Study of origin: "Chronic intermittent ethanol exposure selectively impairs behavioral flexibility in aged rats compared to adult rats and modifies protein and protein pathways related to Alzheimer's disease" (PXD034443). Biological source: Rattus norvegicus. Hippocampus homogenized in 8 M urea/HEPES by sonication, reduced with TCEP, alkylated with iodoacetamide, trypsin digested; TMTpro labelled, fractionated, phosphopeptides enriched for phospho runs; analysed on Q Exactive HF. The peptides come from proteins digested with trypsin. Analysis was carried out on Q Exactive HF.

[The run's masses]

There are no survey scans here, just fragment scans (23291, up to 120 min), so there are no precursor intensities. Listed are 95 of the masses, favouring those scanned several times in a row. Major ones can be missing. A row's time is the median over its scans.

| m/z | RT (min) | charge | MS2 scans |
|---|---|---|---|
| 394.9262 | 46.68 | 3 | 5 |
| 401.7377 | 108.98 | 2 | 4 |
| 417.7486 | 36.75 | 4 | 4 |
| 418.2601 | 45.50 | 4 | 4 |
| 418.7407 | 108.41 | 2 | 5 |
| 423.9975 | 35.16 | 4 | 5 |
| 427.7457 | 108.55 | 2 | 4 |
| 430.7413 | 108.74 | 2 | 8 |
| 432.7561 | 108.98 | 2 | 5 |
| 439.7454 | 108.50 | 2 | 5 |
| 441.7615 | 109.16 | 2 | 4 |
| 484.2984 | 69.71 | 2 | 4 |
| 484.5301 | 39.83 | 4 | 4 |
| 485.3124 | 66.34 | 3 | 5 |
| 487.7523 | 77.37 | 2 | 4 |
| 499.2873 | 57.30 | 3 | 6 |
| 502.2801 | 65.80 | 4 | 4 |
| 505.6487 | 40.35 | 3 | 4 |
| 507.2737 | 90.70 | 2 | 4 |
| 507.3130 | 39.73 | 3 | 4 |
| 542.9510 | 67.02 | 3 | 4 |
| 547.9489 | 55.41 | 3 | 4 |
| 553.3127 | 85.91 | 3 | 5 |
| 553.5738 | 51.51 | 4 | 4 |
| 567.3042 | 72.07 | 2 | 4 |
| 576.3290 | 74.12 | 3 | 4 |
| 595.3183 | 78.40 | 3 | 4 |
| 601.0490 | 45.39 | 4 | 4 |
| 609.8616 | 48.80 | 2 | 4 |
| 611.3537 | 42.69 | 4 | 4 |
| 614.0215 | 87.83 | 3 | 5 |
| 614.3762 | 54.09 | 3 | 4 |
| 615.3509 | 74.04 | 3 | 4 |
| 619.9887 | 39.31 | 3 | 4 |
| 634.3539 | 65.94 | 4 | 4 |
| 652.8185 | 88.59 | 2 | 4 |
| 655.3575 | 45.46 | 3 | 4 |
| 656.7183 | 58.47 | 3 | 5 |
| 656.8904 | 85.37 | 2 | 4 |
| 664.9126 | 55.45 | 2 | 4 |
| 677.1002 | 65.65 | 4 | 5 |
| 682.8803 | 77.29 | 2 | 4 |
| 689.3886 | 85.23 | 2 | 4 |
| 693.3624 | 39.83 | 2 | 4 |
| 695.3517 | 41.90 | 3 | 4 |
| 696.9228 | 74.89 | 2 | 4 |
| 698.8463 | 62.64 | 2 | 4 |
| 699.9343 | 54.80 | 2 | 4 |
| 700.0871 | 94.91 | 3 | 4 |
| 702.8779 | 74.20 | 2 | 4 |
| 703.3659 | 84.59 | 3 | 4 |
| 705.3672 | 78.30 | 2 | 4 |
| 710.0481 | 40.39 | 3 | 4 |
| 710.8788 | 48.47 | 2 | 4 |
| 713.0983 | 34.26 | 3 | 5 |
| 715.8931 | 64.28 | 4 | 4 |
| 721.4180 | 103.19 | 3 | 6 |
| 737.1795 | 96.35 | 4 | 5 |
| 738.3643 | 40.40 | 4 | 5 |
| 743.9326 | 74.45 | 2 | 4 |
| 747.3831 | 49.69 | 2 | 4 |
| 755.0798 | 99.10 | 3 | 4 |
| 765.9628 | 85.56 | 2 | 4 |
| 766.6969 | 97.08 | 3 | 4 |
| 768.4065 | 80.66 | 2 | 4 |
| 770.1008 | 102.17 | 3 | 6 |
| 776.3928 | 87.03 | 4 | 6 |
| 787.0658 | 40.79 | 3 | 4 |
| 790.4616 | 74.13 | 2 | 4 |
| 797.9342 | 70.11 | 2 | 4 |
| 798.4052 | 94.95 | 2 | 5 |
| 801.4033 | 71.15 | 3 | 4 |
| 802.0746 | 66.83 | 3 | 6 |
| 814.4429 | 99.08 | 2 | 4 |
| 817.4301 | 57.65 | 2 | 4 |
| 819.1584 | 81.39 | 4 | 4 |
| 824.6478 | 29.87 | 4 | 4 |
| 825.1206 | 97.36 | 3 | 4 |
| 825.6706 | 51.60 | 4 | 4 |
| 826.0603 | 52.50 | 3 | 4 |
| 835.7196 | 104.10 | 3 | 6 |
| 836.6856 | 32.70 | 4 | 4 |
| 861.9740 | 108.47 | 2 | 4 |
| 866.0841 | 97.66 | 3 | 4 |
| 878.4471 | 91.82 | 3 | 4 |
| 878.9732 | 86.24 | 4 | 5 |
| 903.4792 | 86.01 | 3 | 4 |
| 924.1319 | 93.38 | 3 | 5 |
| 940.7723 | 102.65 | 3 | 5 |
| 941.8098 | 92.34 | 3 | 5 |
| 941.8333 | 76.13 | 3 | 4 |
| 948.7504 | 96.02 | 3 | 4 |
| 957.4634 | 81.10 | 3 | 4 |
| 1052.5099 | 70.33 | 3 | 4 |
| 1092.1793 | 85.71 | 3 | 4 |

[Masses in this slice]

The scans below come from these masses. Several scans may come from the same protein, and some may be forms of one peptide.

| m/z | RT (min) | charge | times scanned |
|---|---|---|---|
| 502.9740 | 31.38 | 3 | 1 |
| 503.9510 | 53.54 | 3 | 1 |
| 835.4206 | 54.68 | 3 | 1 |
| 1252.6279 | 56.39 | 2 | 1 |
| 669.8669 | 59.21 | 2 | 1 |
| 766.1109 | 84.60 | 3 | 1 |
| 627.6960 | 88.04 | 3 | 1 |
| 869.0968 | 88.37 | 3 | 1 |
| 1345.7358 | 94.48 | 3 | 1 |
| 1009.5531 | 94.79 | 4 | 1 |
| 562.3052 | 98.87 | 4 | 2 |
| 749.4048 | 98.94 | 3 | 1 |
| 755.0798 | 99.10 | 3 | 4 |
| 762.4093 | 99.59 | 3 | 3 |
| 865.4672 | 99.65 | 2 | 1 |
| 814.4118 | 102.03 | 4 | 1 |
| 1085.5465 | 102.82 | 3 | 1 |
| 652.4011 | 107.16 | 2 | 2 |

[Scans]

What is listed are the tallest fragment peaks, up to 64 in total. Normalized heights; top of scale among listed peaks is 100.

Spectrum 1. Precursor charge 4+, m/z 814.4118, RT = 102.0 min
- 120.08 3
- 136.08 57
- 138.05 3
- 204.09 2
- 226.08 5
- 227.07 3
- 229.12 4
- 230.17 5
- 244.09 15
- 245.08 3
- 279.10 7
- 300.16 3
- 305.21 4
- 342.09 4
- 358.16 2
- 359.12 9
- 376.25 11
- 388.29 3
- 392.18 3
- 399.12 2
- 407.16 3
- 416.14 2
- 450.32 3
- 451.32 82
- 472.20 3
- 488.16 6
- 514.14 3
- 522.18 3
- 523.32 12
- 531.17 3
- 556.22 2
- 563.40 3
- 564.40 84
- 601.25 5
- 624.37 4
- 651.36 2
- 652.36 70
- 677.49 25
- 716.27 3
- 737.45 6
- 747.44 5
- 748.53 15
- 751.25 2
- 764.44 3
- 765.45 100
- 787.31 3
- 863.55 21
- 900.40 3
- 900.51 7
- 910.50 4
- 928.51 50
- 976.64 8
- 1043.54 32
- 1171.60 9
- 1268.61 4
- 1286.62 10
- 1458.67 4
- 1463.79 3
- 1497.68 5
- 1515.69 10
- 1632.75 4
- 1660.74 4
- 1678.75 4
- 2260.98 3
Matched peaks:
| m/z | ion |
|---|---|
| 451.32 | y1 +K(tmtpro) |
| 564.40 | y2 +L |
| 677.49 | y3 +L |
| 748.53 | y4 +A |
| 863.55 | y5 +D |
| 976.64 | y6 +L |
| 1463.79 | y10 |
| 376.25 | b1 +(tmtpro)-A |
| 523.32 | b2 +F |
| 652.36 | b3 +E |
| 765.45 | b4 +L |
| 928.51 | b5 +Y |
| 1043.54 | b6 +D |
| 1171.60 | b7 +Q |
| 1286.62 | b8 +D |
| 1458.67 | b10 +GN(deam) |
| 1515.69 | b11 +G |
| 1678.75 | b12 +Y |
| 747.44 | b4-H2O |
| 910.50 | b5-H2O |
| 1268.61 | b8-H2O |
| 1497.68 | b11-H2O |
| 1660.74 | b12-H2O |
| 2260.98 | b17-H2O |
| 624.37 | a3 |
| 737.45 | a4 |
| 900.51 | a5 |
| 227.07 | internal DE-H2O |
| 229.12 | internal ID |
| 244.09 | internal DQ |
| 245.08 | internal DE |
| 279.10 | internal YD |
| 300.16 | internal LDA |
| 358.16 | internal IDE |
| 359.12 | internal DQD |
| 392.18 | internal LYD |
| 407.16 | internal YDQ |
| 416.14 | internal DQDG |
| 472.20 | internal IDEN |
| 488.16 | internal DENE |
| 522.18 | internal YDQD |
| 120.08 | F immonium |
| 136.08 | Y immonium |
| 305.21 | tag ion |
Possible peptides:
  (tmtpro)-AFELYDQDGN(deam)GYIDENELDALLK(tmtpro) [98%]

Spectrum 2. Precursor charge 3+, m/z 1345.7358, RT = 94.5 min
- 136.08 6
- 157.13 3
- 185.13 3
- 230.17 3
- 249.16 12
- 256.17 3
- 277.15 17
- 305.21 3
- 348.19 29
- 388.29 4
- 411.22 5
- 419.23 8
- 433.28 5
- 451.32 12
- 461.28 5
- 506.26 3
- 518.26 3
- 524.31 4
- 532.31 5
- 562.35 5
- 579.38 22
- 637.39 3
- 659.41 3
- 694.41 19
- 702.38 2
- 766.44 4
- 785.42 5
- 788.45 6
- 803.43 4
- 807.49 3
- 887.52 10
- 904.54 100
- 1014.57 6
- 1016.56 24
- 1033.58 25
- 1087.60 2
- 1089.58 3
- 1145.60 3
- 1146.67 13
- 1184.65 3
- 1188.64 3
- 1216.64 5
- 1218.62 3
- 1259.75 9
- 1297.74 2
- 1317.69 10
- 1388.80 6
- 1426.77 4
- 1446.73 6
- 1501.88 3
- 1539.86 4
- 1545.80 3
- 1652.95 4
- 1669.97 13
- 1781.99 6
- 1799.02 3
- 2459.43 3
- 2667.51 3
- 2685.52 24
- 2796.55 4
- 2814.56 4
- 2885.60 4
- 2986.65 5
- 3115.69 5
Matched peaks:
| m/z | ion |
|---|---|
| 451.32 | y1 +K(tmtpro) |
| 579.38 | y2 +Q |
| 694.41 | y3 +D |
| 807.49 | y4 +I |
| 904.54 | y5 +P |
| 1033.58 | y6 +E |
| 1146.67 | y7 +L |
| 1259.75 | y8 +L |
| 1388.80 | y9 +E |
| 1501.88 | y10 +L |
| 1669.97 | y12 +PA |
| 1799.02 | y13 +E |
| 2459.43 | y16 +K(tmtpro)EV |
| 2685.52 | y18 +PE |
| 2814.56 | y19 +E |
| 2885.60 | y20 +A |
| 2986.65 | y21 +T |
| 3115.69 | y22 +E |
| 277.15 | b2 +YI |
| 348.19 | b3 +A |
| 461.28 | b4 +I |
| 532.31 | b5 +A |
| 562.35 | y2-NH3 |
| 887.52 | y5-NH3 |
| 1016.56 | y6-NH3 |
| 1652.95 | y12-NH3 |
| 1781.99 | y13-NH3 |
| 2667.51 | y18-H2O |
| 2796.55 | y19-H2O |
| 702.38 | b7-H2O |
| 803.43 | b8-H2O |
| 249.16 | a2 |
| 433.28 | a4 |
| 157.13 | internal IA-CO |
| 185.13 | internal IA |
| 256.17 | internal AIA |
| 411.22 | internal EPAL |
| 524.31 | internal PALEL |
| 637.39 | internal PALELL |
| 659.41 | internal PEK(tmtpro) |
| 788.45 | internal EPEK(tmtpro) |
| 136.08 | Y immonium |
| 305.21 | tag ion |
Possible peptides:
  YIAIASTTVETAEPEK(tmtpro)EVEPALELLEPIDQK(tmtpro) [99%]

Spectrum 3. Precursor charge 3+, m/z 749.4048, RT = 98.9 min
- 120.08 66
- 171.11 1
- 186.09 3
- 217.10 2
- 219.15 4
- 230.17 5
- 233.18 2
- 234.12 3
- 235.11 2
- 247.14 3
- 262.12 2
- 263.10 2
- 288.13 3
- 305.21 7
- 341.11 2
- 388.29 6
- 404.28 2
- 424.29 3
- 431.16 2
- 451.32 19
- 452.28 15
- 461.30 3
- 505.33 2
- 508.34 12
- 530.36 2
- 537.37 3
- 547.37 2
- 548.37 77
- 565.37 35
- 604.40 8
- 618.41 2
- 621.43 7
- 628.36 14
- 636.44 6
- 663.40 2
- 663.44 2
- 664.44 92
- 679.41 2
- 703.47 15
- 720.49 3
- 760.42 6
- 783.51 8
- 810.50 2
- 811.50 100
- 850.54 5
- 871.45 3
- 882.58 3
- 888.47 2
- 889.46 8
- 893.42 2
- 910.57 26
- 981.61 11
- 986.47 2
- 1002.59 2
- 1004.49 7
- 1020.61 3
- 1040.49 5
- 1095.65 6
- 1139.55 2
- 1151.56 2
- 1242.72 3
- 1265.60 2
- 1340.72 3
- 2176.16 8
Matched peaks:
| m/z | ion |
|---|---|
| 451.32 | y1 +K(tmtpro) |
| 548.37 | y2 +P |
| 663.40 | y3 +D |
| 760.42 | y4 +N(-nh3) |
| 889.46 | y5 +E |
| 1004.49 | y6 +D |
| 1151.56 | y7 +F |
| 1265.60 | y8 +N |
| 452.28 | b1 +(tmtpro)-F |
| 565.37 | b2 +L |
| 664.44 | b3 +V |
| 811.50 | b4 +F |
| 910.57 | b5 +V |
| 981.61 | b6 +A |
| 1095.65 | b7 +N |
| 1242.72 | b8 +F |
| 530.36 | y2-H2O |
| 871.45 | y5-H2O |
| 986.47 | y6-H2O |
| 1340.72 | b9-NH3 |
| 424.29 | a1 |
| 537.37 | a2 |
| 636.44 | a3 |
| 783.51 | a4 |
| 882.58 | a5 |
| 171.11 | internal VA |
| 186.09 | internal AN |
| 219.15 | internal VF-CO |
| 234.12 | internal NF-CO |
| 235.11 | internal FD-CO |
| 247.14 | internal VF |
| 262.12 | internal NF |
| 263.10 | internal FD |
| 120.08 | F immonium |
| 305.21 | tag ion |
Possible peptides:
  (tmtpro)-FLVFVANFDEN(-nh3)DPK(tmtpro) [75%]

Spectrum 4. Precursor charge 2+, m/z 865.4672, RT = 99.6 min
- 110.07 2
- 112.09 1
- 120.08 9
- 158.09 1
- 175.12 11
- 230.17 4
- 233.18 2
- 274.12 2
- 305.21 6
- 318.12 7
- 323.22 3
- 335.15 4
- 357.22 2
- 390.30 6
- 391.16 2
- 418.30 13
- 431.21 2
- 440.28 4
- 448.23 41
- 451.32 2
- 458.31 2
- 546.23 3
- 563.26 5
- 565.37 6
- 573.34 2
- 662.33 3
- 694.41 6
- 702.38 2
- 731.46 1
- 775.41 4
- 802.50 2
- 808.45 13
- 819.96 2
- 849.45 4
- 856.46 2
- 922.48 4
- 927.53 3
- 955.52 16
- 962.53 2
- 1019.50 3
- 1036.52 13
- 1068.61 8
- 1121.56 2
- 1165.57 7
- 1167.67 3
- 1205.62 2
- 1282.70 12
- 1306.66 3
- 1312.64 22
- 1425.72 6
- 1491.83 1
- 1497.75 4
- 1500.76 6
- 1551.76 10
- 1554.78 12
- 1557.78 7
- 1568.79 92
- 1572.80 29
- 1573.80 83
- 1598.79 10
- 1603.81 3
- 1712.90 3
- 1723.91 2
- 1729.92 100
Matched peaks:
| m/z | ion |
|---|---|
| 175.12 | y1 +R |
| 335.15 | y2 +C(cam) |
| 448.23 | y3 +I |
| 563.26 | y4 +D |
| 662.33 | y5 +V |
| 775.41 | y6 +L |
| 922.48 | y7 +F |
| 1036.52 | y8 +N |
| 1165.57 | y9 +E |
| 1312.64 | y10 +F |
| 418.30 | b1 +(tmtpro)-L |
| 565.37 | b2 +F |
| 694.41 | b3 +E |
| 808.45 | b4 +N |
| 955.52 | b5 +F |
| 1068.61 | b6 +L |
| 1167.67 | b7 +V |
| 1282.70 | b8 +D |
| 158.09 | y1-NH3 |
| 318.12 | y2-NH3 |
| 431.21 | y3-NH3 |
| 546.23 | y4-NH3 |
| 1019.50 | y8-NH3 |
| 390.30 | a1 |
| 927.53 | a5 |
| 856.46 | prec-H2O^2+ |
| 1729.92 | prec |
| 391.16 | internal FEN |
| 112.09 | R-NH3 immonium |
| 120.08 | F immonium |
| 305.21 | tag ion |
Possible peptides:
  (tmtpro)-LFENFLVDIC(cam)R [99%]

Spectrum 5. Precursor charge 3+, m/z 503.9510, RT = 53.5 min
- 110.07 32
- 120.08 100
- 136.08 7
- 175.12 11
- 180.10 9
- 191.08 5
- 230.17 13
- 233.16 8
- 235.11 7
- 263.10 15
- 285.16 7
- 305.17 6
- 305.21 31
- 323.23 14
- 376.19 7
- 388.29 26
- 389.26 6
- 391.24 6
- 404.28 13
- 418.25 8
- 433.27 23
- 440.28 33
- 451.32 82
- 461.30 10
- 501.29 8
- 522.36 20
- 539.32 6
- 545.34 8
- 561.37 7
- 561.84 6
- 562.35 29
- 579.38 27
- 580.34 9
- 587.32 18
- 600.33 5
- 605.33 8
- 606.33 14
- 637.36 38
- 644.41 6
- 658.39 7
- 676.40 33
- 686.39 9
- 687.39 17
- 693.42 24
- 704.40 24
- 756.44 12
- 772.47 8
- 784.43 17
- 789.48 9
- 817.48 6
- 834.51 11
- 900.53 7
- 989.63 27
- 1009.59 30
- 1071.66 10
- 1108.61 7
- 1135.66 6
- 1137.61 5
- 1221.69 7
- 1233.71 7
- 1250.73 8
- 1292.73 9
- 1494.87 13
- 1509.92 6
Matched peaks:
| m/z | ion |
|---|---|
| 451.32 | y1 +K(tmtpro) |
| 579.38 | y2 +Q |
| 433.27 | b1 +(tmtpro)-Q |
| 580.34 | b2 +F |
| 637.36 | b3 +G |
| 784.43 | b4 +F |
| 561.37 | y2-H2O |
| 562.35 | y2-NH3 |
| 756.44 | a4 |
| 120.08 | F immonium |
| 305.21 | tag ion |
Possible peptides:
  (tmtpro)-QFGFM(ox)QK(tmtpro) [99%]
Likely also present: (tmtpro)-GHLQQVLSGLR (3+, m/z 504.64): y1 175.12, y5 545.34, y6 644.41, y7 772.47, y8 900.53

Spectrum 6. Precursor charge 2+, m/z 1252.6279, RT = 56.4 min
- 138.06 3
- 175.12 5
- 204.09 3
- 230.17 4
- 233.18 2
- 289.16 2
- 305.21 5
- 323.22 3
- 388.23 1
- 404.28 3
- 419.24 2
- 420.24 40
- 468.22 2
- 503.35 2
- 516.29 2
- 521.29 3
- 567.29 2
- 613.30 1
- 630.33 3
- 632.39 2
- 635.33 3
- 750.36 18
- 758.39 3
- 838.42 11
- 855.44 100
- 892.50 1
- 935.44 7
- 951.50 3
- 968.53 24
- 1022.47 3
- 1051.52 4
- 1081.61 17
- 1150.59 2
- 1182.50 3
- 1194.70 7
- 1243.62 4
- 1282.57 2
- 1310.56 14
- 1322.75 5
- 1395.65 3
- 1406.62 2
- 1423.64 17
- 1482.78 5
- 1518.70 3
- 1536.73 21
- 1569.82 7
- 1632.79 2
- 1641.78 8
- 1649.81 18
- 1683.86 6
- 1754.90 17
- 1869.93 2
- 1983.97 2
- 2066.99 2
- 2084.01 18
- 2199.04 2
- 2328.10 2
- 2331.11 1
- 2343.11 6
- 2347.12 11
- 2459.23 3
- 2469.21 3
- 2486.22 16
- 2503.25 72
Matched peaks:
| m/z | ion |
|---|---|
| 175.12 | y1 +R |
| 289.16 | y2 +N |
| 388.23 | y3 +V |
| 516.29 | y4 +Q |
| 630.33 | y5 +N |
| 758.39 | y6 +Q |
| 855.44 | y7 +P |
| 968.53 | y8 +I |
| 1081.61 | y9 +I |
| 1194.70 | y10 +I |
| 1322.75 | y11 +Q |
| 1482.78 | y12 +C(cam) |
| 1569.82 | y13 +S |
| 1683.86 | y14 +N |
| 1754.90 | y15 +A |
| 1869.93 | y16 +D |
| 1983.97 | y17 +N |
| 420.24 | b1 +(tmtpro)-N(deam) |
| 521.29 | b2 +T |
| 635.33 | b3 +N |
| 750.36 | b4 +D |
| 935.44 | b6 +AN |
| 1022.47 | b7 +S |
| 1182.50 | b8 +C(cam) |
| 1310.56 | b9 +Q |
| 1423.64 | b10 +I |
| 1536.73 | b11 +I |
| 1649.81 | b12 +I |
| 613.30 | y5-NH3 |
| 838.42 | y7-NH3 |
| 951.50 | y8-NH3 |
| 2066.99 | y18-H2O |
| 1406.62 | b10-NH3 |
| 1518.70 | b11-H2O |
| 1632.79 | b12-NH3 |
| 1282.57 | a9 |
| 1395.65 | a10 |
| 1243.62 | prec-H2O^2+ |
| 468.22 | internal PQNQ |
| 567.29 | internal PQNQV |
| 305.21 | tag ion |
Possible peptides:
  (tmtpro)-N(deam)TNDANSC(cam)QIIIPQNQVNR [99%]

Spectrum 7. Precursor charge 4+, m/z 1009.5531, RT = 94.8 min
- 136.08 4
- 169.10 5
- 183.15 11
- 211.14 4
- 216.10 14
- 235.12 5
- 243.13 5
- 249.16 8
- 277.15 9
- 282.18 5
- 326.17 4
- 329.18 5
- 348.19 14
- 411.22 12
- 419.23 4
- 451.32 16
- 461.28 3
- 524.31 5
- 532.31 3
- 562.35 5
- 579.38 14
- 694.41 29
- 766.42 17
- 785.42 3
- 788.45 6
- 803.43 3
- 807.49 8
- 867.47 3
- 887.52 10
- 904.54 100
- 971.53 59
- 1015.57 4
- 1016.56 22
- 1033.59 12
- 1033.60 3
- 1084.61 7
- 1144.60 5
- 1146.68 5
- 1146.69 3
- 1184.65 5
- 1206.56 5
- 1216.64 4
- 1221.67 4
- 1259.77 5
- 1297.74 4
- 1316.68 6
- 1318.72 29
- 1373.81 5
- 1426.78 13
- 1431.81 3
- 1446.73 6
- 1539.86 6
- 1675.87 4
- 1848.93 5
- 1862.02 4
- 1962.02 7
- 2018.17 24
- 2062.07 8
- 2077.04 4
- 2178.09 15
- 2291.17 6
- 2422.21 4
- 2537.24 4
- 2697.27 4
The same neutral mass as scan 2, at another charge and at about the same time. The peaks in common include scan 2's b5, y1, y2, y3, y4, y5, y6 and y7.
Matched peaks:
| m/z | ion |
|---|---|
| 451.32 | y1 +K(tmtpro) |
| 579.38 | y2 +Q |
| 694.41 | y3 +D |
| 807.49 | y4 +I |
| 904.54 | y5 +P |
| 1033.59 | y6 +E |
| 1146.68 | y7 +L |
| 277.15 | b2 +YI |
| 348.19 | b3 +A |
| 461.28 | b4 +I |
| 532.31 | b5 +A |
| 562.35 | y2-NH3 |
| 887.52 | y5-NH3 |
| 1015.57 | y6-H2O |
| 1016.56 | y6-NH3 |
| 803.43 | b8-H2O |
| 249.16 | a2 |
| 169.10 | internal PA |
| 183.15 | internal PI-CO |
| 211.14 | internal PI |
| 243.13 | internal LE |
| 282.18 | internal PAL |
| 326.17 | internal VEP |
| 411.22 | internal EPAL |
| 524.31 | internal PALEL |
| 788.45 | internal EPEK(tmtpro) |
| 136.08 | Y immonium |
Possible peptides:
  YIAIASTTVETAEPEK(tmtpro)EVEPALELLEPIDQK(tmtpro) [90%]

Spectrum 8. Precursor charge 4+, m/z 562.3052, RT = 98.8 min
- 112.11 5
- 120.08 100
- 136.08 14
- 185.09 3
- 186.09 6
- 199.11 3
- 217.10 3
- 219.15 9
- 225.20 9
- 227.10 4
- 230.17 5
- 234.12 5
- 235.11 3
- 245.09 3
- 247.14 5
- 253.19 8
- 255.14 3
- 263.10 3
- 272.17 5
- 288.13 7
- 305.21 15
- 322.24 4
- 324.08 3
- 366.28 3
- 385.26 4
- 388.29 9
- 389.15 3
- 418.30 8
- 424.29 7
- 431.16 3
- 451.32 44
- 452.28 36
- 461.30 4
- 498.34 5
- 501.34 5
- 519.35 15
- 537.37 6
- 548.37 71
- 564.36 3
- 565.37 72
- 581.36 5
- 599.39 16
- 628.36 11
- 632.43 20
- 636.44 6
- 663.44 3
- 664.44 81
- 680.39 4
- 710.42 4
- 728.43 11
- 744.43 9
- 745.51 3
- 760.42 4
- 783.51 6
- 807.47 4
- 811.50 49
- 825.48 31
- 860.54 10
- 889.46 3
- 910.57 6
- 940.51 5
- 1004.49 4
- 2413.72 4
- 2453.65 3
Matched peaks:
| m/z | ion |
|---|---|
| 451.32 | y1 +K(tmtpro) |
| 548.37 | y2 +P |
| 760.42 | y4 +N(-nh3)D |
| 889.46 | y5 +E |
| 1004.49 | y6 +D |
| 452.28 | b1 +(tmtpro)-F |
| 565.37 | b2 +L |
| 664.44 | b3 +V |
| 811.50 | b4 +F |
| 910.57 | b5 +V |
| 424.29 | a1 |
| 537.37 | a2 |
| 636.44 | a3 |
| 783.51 | a4 |
| 186.09 | internal AN |
| 219.15 | internal VF-CO |
| 235.11 | internal FD-CO |
| 247.14 | internal VF |
| 263.10 | internal FD |
| 120.08 | F immonium |
| 305.21 | tag ion |
Possible peptides:
  (tmtpro)-FLVFVANFDEN(-nh3)DPK(tmtpro) [60%]

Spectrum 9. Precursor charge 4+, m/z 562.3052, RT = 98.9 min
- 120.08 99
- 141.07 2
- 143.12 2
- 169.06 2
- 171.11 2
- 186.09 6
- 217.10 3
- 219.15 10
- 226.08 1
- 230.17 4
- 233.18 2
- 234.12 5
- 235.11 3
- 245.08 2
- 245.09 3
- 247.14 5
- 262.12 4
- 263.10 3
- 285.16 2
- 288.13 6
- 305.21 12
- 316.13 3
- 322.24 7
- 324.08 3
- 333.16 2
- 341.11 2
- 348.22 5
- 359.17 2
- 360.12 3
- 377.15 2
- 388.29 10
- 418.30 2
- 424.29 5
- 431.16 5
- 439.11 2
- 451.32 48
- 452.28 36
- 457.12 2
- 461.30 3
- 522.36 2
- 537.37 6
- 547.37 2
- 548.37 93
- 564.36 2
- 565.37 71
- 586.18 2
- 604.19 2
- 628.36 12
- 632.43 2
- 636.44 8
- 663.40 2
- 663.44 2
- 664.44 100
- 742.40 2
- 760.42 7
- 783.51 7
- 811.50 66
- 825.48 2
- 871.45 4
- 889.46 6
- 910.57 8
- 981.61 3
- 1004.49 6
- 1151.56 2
Matched peaks:
| m/z | ion |
|---|---|
| 451.32 | y1 +K(tmtpro) |
| 548.37 | y2 +P |
| 663.40 | y3 +D |
| 760.42 | y4 +N(-nh3) |
| 889.46 | y5 +E |
| 1004.49 | y6 +D |
| 1151.56 | y7 +F |
| 452.28 | b1 +(tmtpro)-F |
| 565.37 | b2 +L |
| 664.44 | b3 +V |
| 811.50 | b4 +F |
| 910.57 | b5 +V |
| 981.61 | b6 +A |
| 742.40 | y4-H2O |
| 871.45 | y5-H2O |
| 424.29 | a1 |
| 537.37 | a2 |
| 636.44 | a3 |
| 783.51 | a4 |
| 143.12 | internal VA-CO |
| 171.11 | internal VA |
| 186.09 | internal AN |
| 219.15 | internal VF-CO |
| 234.12 | internal NF-CO |
| 235.11 | internal FD-CO |
| 245.08 | internal DE |
| 247.14 | internal VF |
| 262.12 | internal NF |
| 263.10 | internal FD |
| 285.16 | internal VAN |
| 333.16 | internal ANF |
| 377.15 | internal NFD |
| 457.12 | internal DEN(-nh3)D |
| 120.08 | F immonium |
| 305.21 | tag ion |
Possible peptides:
  (tmtpro)-FLVFVANFDEN(-nh3)DPK(tmtpro) [75%]

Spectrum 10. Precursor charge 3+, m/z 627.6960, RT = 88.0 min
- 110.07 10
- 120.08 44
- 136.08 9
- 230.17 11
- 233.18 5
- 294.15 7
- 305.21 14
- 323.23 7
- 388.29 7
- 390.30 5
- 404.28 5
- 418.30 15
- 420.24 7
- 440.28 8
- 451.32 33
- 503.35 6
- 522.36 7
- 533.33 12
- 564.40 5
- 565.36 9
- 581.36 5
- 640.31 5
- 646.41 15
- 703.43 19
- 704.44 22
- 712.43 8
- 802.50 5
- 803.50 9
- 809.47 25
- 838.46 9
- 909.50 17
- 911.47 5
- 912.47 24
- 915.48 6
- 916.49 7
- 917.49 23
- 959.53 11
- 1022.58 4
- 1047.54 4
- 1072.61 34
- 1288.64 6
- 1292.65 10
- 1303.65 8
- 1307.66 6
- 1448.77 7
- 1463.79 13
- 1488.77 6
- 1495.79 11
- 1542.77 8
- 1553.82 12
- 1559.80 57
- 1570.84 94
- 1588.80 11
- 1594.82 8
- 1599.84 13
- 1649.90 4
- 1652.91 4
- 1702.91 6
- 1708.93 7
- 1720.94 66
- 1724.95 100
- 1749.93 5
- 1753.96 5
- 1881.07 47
Matched peaks: none made
Possible peptides: none found

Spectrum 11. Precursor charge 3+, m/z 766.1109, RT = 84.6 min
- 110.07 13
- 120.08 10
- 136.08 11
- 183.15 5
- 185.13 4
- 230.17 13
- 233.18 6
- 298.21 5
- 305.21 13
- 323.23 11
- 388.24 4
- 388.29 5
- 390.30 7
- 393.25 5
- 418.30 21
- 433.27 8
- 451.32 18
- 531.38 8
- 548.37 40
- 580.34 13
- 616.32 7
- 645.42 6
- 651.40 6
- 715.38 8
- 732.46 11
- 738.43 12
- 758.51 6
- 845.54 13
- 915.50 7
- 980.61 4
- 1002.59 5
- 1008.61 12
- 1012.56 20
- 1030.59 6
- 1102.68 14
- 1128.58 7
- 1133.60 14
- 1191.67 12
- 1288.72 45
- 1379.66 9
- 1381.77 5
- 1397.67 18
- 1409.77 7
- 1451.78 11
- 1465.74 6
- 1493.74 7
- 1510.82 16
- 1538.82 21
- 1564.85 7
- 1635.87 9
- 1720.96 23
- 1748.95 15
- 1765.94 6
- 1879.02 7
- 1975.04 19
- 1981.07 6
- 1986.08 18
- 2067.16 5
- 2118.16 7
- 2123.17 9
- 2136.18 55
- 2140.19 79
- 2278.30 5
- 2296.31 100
Matched peaks:
| m/z | ion |
|---|---|
| 451.32 | y1 +K(tmtpro) |
| 548.37 | y2 +P |
| 758.51 | y4 +PI |
| 1191.67 | y8 |
| 1288.72 | y9 +P |
| 1451.78 | y10 +Y |
| 1765.94 | y13 +NSL |
| 1879.02 | y14 +I |
| 418.30 | b1 +(tmtpro)-L |
| 531.38 | b2 +I |
| 645.42 | b3 +N |
| 732.46 | b4 +S |
| 845.54 | b5 +L |
| 1008.61 | b6 +Y |
| 1538.82 | b11 |
| 1635.87 | b12 +P |
| 1748.95 | b13 +I |
| 390.30 | a1 |
| 980.61 | a6 |
| 1510.82 | a11 |
| 1720.96 | a13 |
| 2296.31 | prec |
| 136.08 | Y immonium |
| 305.21 | tag ion |
Possible peptides:
  (tmtpro)-LINSLYPPGQEPIPK(tmtpro) plus a sodium ion in place of a proton (+21.982 Da), site not determined [90%]

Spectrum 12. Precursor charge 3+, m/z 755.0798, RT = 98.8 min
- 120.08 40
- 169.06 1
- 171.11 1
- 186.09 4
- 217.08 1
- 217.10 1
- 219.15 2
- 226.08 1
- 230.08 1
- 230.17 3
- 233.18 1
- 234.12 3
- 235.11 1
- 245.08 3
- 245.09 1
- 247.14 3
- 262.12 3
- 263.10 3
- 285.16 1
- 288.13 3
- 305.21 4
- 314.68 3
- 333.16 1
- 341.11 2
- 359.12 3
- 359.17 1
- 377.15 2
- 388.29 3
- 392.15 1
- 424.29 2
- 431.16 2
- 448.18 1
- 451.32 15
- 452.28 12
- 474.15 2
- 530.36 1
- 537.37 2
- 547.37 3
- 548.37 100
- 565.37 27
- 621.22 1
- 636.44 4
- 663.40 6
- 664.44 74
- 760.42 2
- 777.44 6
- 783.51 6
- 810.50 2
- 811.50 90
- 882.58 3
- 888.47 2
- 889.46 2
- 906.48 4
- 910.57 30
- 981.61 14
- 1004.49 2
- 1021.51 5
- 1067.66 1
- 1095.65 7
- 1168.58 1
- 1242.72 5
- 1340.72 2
Matched peaks:
| m/z | ion |
|---|---|
| 451.32 | y1 +K(tmtpro) |
| 548.37 | y2 +P |
| 663.40 | y3 +D |
| 777.44 | y4 +N |
| 906.48 | y5 +E |
| 1021.51 | y6 +D |
| 1168.58 | y7 +F |
| 452.28 | b1 +(tmtpro)-F |
| 565.37 | b2 +L |
| 664.44 | b3 +V |
| 811.50 | b4 +F |
| 910.57 | b5 +V |
| 981.61 | b6 +A |
| 1095.65 | b7 +N |
| 1242.72 | b8 +F |
| 530.36 | y2-H2O |
| 760.42 | y4-NH3 |
| 888.47 | y5-H2O |
| 889.46 | y5-NH3 |
| 1004.49 | y6-NH3 |
| 1340.72 | b9-NH3 |
| 424.29 | a1 |
| 537.37 | a2 |
| 636.44 | a3 |
| 783.51 | a4 |
| 882.58 | a5 |
| 1067.66 | a7 |
| 171.11 | internal VA |
| 186.09 | internal AN |
| 217.08 | internal DE-CO |
| 219.15 | internal VF-CO |
| 230.08 | internal ND |
| 234.12 | internal NF-CO |
| 235.11 | internal FD-CO |
| 245.08 | internal DE |
| 247.14 | internal VF |
| 262.12 | internal NF |
| 263.10 | internal FD |
| 285.16 | internal VAN |
| 333.16 | internal ANF |
| 341.11 | internal DEN-H2O |
| 359.12 | internal DEN |
| 377.15 | internal NFD |
| 392.15 | internal FDE |
| 448.18 | internal ANFD |
| 474.15 | internal DEND |
| 120.08 | F immonium |
| 305.21 | tag ion |
Possible peptides:
  (tmtpro)-FLVFVANFDENDPK(tmtpro) [99%]

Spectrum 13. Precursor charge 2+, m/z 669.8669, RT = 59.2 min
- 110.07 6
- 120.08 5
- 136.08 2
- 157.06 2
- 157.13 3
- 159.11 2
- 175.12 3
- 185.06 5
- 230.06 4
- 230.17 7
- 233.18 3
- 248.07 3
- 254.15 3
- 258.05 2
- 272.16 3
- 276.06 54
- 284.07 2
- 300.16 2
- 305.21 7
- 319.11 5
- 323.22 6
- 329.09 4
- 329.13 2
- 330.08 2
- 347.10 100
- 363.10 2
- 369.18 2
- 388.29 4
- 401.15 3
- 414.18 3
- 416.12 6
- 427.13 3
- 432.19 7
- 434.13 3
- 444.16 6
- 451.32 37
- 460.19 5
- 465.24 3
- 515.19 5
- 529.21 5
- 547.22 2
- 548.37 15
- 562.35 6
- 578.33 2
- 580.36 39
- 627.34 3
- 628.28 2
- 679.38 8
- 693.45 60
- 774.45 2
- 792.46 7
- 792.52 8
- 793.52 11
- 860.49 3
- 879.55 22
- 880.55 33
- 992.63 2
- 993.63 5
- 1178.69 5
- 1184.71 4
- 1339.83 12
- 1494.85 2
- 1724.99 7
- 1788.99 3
Matched peaks:
| m/z | ion |
|---|---|
| 451.32 | y1 +K(tmtpro) |
| 580.36 | y2 +E |
| 693.45 | y3 +I |
| 792.52 | y4 +V |
| 879.55 | y5 +S |
| 460.19 | b4 |
| 547.22 | b5 +S |
| 562.35 | y2-H2O |
| 529.21 | b5-H2O |
| 628.28 | b6-H2O |
| 432.19 | a4 |
| 305.21 | tag ion |
Possible peptides:
  (ac)-MATNSVIEK(tmtpro) [55%]

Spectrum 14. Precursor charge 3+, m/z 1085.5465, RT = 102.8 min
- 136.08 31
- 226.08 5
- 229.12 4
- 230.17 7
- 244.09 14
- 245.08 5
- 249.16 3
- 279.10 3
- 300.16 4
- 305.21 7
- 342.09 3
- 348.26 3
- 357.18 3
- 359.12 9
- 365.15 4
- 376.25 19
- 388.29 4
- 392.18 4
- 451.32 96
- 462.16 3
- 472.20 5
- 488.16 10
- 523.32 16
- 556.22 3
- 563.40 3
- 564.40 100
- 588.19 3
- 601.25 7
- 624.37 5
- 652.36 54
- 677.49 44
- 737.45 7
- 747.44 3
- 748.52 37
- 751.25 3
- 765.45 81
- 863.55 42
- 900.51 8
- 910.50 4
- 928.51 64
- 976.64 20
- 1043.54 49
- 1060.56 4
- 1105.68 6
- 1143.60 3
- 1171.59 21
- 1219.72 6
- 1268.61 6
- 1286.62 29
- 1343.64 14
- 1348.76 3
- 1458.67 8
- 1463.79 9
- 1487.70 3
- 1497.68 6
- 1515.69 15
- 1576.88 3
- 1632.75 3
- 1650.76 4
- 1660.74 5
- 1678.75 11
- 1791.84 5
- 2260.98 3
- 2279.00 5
Same neutral mass as scan 1, in a different charge state. Shared peaks include scan 1's b12, y1, y2, y3, y4, y5, y6 and y10.
Matched peaks:
| m/z | ion |
|---|---|
| 451.32 | y1 +K(tmtpro) |
| 564.40 | y2 +L |
| 677.49 | y3 +L |
| 748.52 | y4 +A |
| 863.55 | y5 +D |
| 976.64 | y6 +L |
| 1105.68 | y7 +E |
| 1219.72 | y8 +N |
| 1348.76 | y9 +E |
| 1463.79 | y10 +D |
| 1576.88 | y11 +I |
| 376.25 | b1 +(tmtpro)-A |
| 523.32 | b2 +F |
| 652.36 | b3 +E |
| 765.45 | b4 +L |
| 928.51 | b5 +Y |
| 1043.54 | b6 +D |
| 1171.59 | b7 +Q |
| 1286.62 | b8 +D |
| 1343.64 | b9 +G |
| 1458.67 | b10 +N(deam) |
| 1515.69 | b11 +G |
| 1678.75 | b12 +Y |
| 1791.84 | b13 +I |
| 2279.00 | b17 |
| 747.44 | b4-H2O |
| 910.50 | b5-H2O |
| 1268.61 | b8-H2O |
| 1497.68 | b11-H2O |
| 1660.74 | b12-H2O |
| 2260.98 | b17-H2O |
| 348.26 | a1 |
| 624.37 | a3 |
| 737.45 | a4 |
| 900.51 | a5 |
| 1143.60 | a7 |
| 1487.70 | a11 |
| 1650.76 | a12 |
| 229.12 | internal ID |
| 244.09 | internal DQ |
| 245.08 | internal DE |
| 279.10 | internal YD |
| 300.16 | internal LDA |
| 357.18 | internal NEL |
| 359.12 | internal DQD |
| 392.18 | internal LYD |
| 472.20 | internal IDEN |
| 488.16 | internal DENE |
| 136.08 | Y immonium |
| 305.21 | tag ion |
Possible peptides:
  (tmtpro)-AFELYDQDGN(deam)GYIDENELDALLK(tmtpro) [99%]

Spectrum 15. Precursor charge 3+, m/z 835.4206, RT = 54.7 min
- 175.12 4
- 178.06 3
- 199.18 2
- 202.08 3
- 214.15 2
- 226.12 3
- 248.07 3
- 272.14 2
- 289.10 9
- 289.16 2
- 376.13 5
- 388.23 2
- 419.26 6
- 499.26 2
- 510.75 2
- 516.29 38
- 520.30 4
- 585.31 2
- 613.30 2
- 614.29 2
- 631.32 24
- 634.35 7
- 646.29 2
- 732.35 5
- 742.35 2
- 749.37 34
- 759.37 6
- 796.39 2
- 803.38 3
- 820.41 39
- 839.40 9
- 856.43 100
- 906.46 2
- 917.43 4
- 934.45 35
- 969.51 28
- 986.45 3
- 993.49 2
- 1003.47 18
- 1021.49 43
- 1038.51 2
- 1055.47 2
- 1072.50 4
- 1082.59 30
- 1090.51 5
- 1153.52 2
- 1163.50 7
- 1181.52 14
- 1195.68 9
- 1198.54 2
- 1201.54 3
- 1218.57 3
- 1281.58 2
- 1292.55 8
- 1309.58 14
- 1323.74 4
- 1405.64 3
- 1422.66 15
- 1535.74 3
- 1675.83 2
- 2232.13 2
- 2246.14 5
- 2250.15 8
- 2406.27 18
The same neutral mass as scan 6, in a different charge state, but 2 min earlier. A modification may sit on another residue here, which would move the fragments between the two sites. Recurring here: that scan's y1, y2, y3 and y4.
Matched peaks:
| m/z | ion |
|---|---|
| 175.12 | y1 +R |
| 289.16 | y2 +N |
| 388.23 | y3 +V |
| 516.29 | y4 +Q |
| 631.32 | y5 +N(deam) |
| 759.37 | y6 +Q |
| 856.43 | y7 +P |
| 969.51 | y8 +I |
| 1082.59 | y9 +I |
| 1195.68 | y10 +I |
| 1323.74 | y11 +Q |
| 419.26 | b1 +(tmtpro)-N |
| 520.30 | b2 +T |
| 634.35 | b3 +N |
| 749.37 | b4 +D |
| 820.41 | b5 +A |
| 934.45 | b6 +N |
| 1021.49 | b7 +S |
| 1181.52 | b8 +C(cam) |
| 1309.58 | b9 +Q |
| 1422.66 | b10 +I |
| 1535.74 | b11 +I |
| 272.14 | y2-NH3 |
| 499.26 | y4-NH3 |
| 614.29 | y5-NH3 |
| 742.35 | y6-NH3 |
| 839.40 | y7-NH3 |
| 732.35 | b4-NH3 |
| 803.38 | b5-NH3 |
| 917.43 | b6-NH3 |
| 1003.47 | b7-H2O |
| 1163.50 | b8-H2O |
| 1292.55 | b9-NH3 |
| 1405.64 | b10-NH3 |
| 906.46 | a6 |
| 993.49 | a7 |
| 1153.52 | a8 |
| 1281.58 | a9 |
| 202.08 | internal NS |
| 226.12 | internal PQ |
| 248.07 | internal SC(cam) |
| 289.10 | internal C(cam)Q |
| 376.13 | internal SC(cam)Q |
Possible peptides:
  (tmtpro)-NTNDANSC(cam)QIIIPQN(deam)QVNR [99%]

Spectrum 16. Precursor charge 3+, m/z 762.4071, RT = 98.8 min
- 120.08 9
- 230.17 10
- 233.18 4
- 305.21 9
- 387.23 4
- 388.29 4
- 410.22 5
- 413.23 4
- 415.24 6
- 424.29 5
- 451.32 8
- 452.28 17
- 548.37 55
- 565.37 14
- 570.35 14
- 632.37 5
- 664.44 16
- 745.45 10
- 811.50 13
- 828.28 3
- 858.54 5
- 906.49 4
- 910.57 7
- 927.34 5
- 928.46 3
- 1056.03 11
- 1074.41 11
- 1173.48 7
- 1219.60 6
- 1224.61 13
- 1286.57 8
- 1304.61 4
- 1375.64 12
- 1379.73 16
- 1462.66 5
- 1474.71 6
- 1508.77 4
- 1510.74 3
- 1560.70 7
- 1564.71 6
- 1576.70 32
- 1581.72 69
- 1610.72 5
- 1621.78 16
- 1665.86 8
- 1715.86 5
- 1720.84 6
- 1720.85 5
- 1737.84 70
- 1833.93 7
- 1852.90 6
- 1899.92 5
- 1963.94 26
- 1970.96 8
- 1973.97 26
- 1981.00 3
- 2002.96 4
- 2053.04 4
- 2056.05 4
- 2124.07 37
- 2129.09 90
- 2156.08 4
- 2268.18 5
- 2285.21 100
Relative to scan 12, this peptide measures about 21.98 Da heavier. The peaks in common include scan 12's b1, b2, b3, b4, b5, y1 and y2. Shifted by that mass: scan 12's y5 to 928.46.
Matched peaks:
| m/z | ion |
|---|---|
| 451.32 | y1 +K(tmtpro) |
| 548.37 | y2 +P |
| 928.46 | y5 +E(na)ND |
| 1304.61 | y8 +NFD |
| 1375.64 | y9 +A |
| 1474.71 | y10 +V |
| 1621.78 | y11 +F |
| 1720.85 | y12 +V |
| 1833.93 | y13 +L |
| 452.28 | b1 +(tmtpro)-F |
| 565.37 | b2 +L |
| 664.44 | b3 +V |
| 811.50 | b4 +F |
| 910.57 | b5 +V |
| 1508.77 | b10 |
| 1737.84 | b12 +ND |
| 424.29 | a1 |
| 2285.21 | prec |
| 120.08 | F immonium |
| 305.21 | tag ion |
Possible peptides:
  (tmtpro)-FLVFVANFDENDPK(tmtpro) with a sodium ion in place of a proton (+21.982 Da); the site is not settled [90%]

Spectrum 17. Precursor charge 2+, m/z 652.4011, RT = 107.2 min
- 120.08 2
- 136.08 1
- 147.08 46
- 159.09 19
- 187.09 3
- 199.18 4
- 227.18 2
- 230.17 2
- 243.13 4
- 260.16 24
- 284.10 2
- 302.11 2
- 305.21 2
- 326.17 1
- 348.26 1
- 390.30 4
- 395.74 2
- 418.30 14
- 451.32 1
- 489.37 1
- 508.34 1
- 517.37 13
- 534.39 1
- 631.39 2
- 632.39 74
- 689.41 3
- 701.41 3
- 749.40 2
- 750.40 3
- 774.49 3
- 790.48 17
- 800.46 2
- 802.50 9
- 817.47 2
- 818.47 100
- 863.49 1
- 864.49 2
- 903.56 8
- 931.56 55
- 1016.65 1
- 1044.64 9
Matched peaks:
| m/z | ion |
|---|---|
| 147.08 | y1 +Q |
| 260.16 | y2 +L |
| 418.30 | b1 +(tmtpro)-L |
| 517.37 | b2 +V |
| 632.39 | b3 +D |
| 818.47 | b4 +W |
| 931.56 | b5 +I |
| 1044.64 | b6 +I |
| 243.13 | y2-NH3 |
| 800.46 | b4-H2O |
| 390.30 | a1 |
| 489.37 | a2 |
| 790.48 | a4 |
| 903.56 | a5 |
| 1016.65 | a6 |
| 199.18 | internal II-CO |
| 227.18 | internal II |
| 302.11 | internal DW |
| 159.09 | W immonium |
| 305.21 | tag ion |
Possible peptides:
  (tmtpro)-LVDWIILQ [99%]

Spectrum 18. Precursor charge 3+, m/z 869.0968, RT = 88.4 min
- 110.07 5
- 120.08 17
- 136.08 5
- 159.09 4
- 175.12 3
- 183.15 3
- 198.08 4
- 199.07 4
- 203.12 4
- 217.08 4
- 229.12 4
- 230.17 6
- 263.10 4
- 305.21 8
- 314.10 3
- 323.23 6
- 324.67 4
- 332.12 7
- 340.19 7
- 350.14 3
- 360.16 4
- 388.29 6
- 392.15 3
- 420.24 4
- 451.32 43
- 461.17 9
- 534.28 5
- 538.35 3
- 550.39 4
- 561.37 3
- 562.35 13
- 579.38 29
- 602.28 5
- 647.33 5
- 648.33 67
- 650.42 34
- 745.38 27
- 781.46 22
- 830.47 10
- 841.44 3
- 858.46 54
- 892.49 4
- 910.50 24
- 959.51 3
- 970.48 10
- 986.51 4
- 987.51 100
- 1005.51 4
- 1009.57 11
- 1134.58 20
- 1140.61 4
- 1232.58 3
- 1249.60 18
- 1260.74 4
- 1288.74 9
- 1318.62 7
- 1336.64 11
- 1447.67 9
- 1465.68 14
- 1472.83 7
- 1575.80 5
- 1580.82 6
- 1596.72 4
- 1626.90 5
Matched peaks:
| m/z | ion |
|---|---|
| 451.32 | y1 +K(tmtpro) |
| 579.38 | y2 +Q |
| 650.42 | y3 +A |
| 781.46 | y4 +M |
| 910.50 | y5 +E |
| 1009.57 | y6 +V |
| 1140.61 | y7 +M |
| 420.24 | b1 +(tmtpro)-D |
| 534.28 | b2 +N |
| 648.33 | b3 +N |
| 745.38 | b4 +P |
| 858.46 | b5 +L |
| 987.51 | b6 +E |
| 1134.58 | b7 +F |
| 1249.60 | b8 +D |
| 1336.64 | b9 +S |
| 1465.68 | b10 +E |
| 1596.72 | b11 +M |
| 561.37 | y2-H2O |
| 562.35 | y2-NH3 |
| 892.49 | y5-H2O |
| 841.44 | b5-NH3 |
| 970.48 | b6-NH3 |
| 1232.58 | b8-NH3 |
| 1318.62 | b9-H2O |
| 1447.67 | b10-H2O |
| 830.47 | a5 |
| 959.51 | a6 |
| 199.07 | internal SE-H2O |
| 217.08 | internal SE |
| 229.12 | internal VE |
| 263.10 | internal FD |
| 332.12 | internal FDS-H2O |
| 340.19 | internal PLE |
| 350.14 | internal FDS |
| 360.16 | internal EMV |
| 392.15 | internal EFD |
| 602.28 | internal PLEFD |
| 120.08 | F immonium |
| 305.21 | tag ion |
Possible peptides:
  (tmtpro)-DNNPLEFDSEMVEMAQK(tmtpro) [99%]

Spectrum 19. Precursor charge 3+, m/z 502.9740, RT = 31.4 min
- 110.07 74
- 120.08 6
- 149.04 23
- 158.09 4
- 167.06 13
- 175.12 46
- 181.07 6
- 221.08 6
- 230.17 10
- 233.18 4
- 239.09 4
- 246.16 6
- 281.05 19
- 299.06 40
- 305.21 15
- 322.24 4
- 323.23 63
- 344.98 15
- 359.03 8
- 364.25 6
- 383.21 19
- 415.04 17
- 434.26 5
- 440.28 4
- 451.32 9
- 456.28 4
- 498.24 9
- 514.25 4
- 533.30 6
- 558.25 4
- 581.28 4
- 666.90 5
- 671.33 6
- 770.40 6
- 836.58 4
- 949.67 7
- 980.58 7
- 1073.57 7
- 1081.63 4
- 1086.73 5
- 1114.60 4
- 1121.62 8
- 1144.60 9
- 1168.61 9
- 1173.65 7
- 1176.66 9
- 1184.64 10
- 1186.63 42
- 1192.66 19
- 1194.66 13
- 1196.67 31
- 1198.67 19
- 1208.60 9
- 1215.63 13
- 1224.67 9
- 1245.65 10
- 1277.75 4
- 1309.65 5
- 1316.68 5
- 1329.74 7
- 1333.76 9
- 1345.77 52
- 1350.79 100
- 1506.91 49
Matched peaks:
| m/z | ion |
|---|---|
| 175.12 | y1 +R |
| 558.25 | y4 +HMD |
| 671.33 | y5 +L |
| 770.40 | y6 +V |
| 836.58 | b2 +(tmtpro)-K(tmtpro)V |
| 949.67 | b3 +L |
| 1086.73 | b4 +H |
| 666.90 | b6^2+ +MD |
| 158.09 | y1-NH3 |
| 1506.91 | prec |
| 110.07 | H immonium |
| 305.21 | tag ion |
Possible peptides:
  (tmtpro)-K(tmtpro)VLHMDR [99%]

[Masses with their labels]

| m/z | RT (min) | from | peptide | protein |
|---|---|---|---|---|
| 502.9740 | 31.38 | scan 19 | (tmtpro)-K(tmtpro)VLHMDR | Gdi1 |
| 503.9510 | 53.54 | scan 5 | (tmtpro)-QFGFM(ox)QK(tmtpro) | Itpr1 |
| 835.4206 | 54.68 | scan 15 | (tmtpro)-NTNDANSC(cam)QIIIPQN(deam)QVNR | Gdi1 (or a close relative) |
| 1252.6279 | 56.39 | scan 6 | (tmtpro)-N(deam)TNDANSC(cam)QIIIPQNQVNR | Gdi1 (or a close relative) |
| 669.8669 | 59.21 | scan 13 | (ac)-MATNSVIEK(tmtpro) (uncertain) | - |
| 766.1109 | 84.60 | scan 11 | (tmtpro)-LINSLYPPGQEPIPK(tmtpro) + a sodium ion in place of a proton (+21.982 Da) (site open) | Tagln3 |
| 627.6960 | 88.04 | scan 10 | unknown | - |
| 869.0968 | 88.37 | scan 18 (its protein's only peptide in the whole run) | (tmtpro)-DNNPLEFDSEMVEMAQK(tmtpro) | Bbs4 (rests on one peptide) |
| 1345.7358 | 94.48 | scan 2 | YIAIASTTVETAEPEK(tmtpro)EVEPALELLEPIDQK(tmtpro) | Gdi1 |
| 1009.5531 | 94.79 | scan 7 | YIAIASTTVETAEPEK(tmtpro)EVEPALELLEPIDQK(tmtpro) | Gdi1 |
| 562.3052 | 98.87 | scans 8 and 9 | (tmtpro)-FLVFVANFDEN(-nh3)DPK(tmtpro) (uncertain) | Gdi1, if the peptide is right |
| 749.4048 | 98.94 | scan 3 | (tmtpro)-FLVFVANFDEN(-nh3)DPK(tmtpro) (uncertain) | Gdi1, if the peptide is right |
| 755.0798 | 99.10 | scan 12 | (tmtpro)-FLVFVANFDENDPK(tmtpro) | Gdi1 |
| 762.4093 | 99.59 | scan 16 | (tmtpro)-FLVFVANFDENDPK(tmtpro) + a sodium ion in place of a proton (+21.982 Da) (site open) | Gdi1 |
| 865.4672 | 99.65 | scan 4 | (tmtpro)-LFENFLVDIC(cam)R | Itpr1 |
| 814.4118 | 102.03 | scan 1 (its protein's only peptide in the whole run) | (tmtpro)-AFELYDQDGN(deam)GYIDENELDALLK(tmtpro) | Calb1 (rests on one peptide) |
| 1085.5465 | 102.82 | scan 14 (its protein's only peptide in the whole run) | (tmtpro)-AFELYDQDGN(deam)GYIDENELDALLK(tmtpro) | Calb1 (rests on one peptide) |
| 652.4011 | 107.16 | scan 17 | (tmtpro)-LVDWIILQ | Tagln3 |

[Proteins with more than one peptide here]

- Scans 2, 6, 7, 12, 15, 16 and 19: 4 peptides of Rab GDP dissociation inhibitor alpha (Gdi1, P50398). These scans cover residues 29-35, 143-156, 310-328 and 349-379 of its 447 residues. 1 of the peptides could also come from a close relative. Scans 3, 8 and 9 may belong here too.
- Scans 4 and 5: 2 peptides of Inositol 1,4,5-trisphosphate-gated calcium channel ITPR1 (Itpr1, P29994). These scans cover residues 577-583 and 1450-1460 of its 2750 residues.
- Scans 11 and 17: 2 peptides of Transgelin-3 (Tagln3, P37805). These scans cover residues 30-37 and 65-79 of its 199 residues.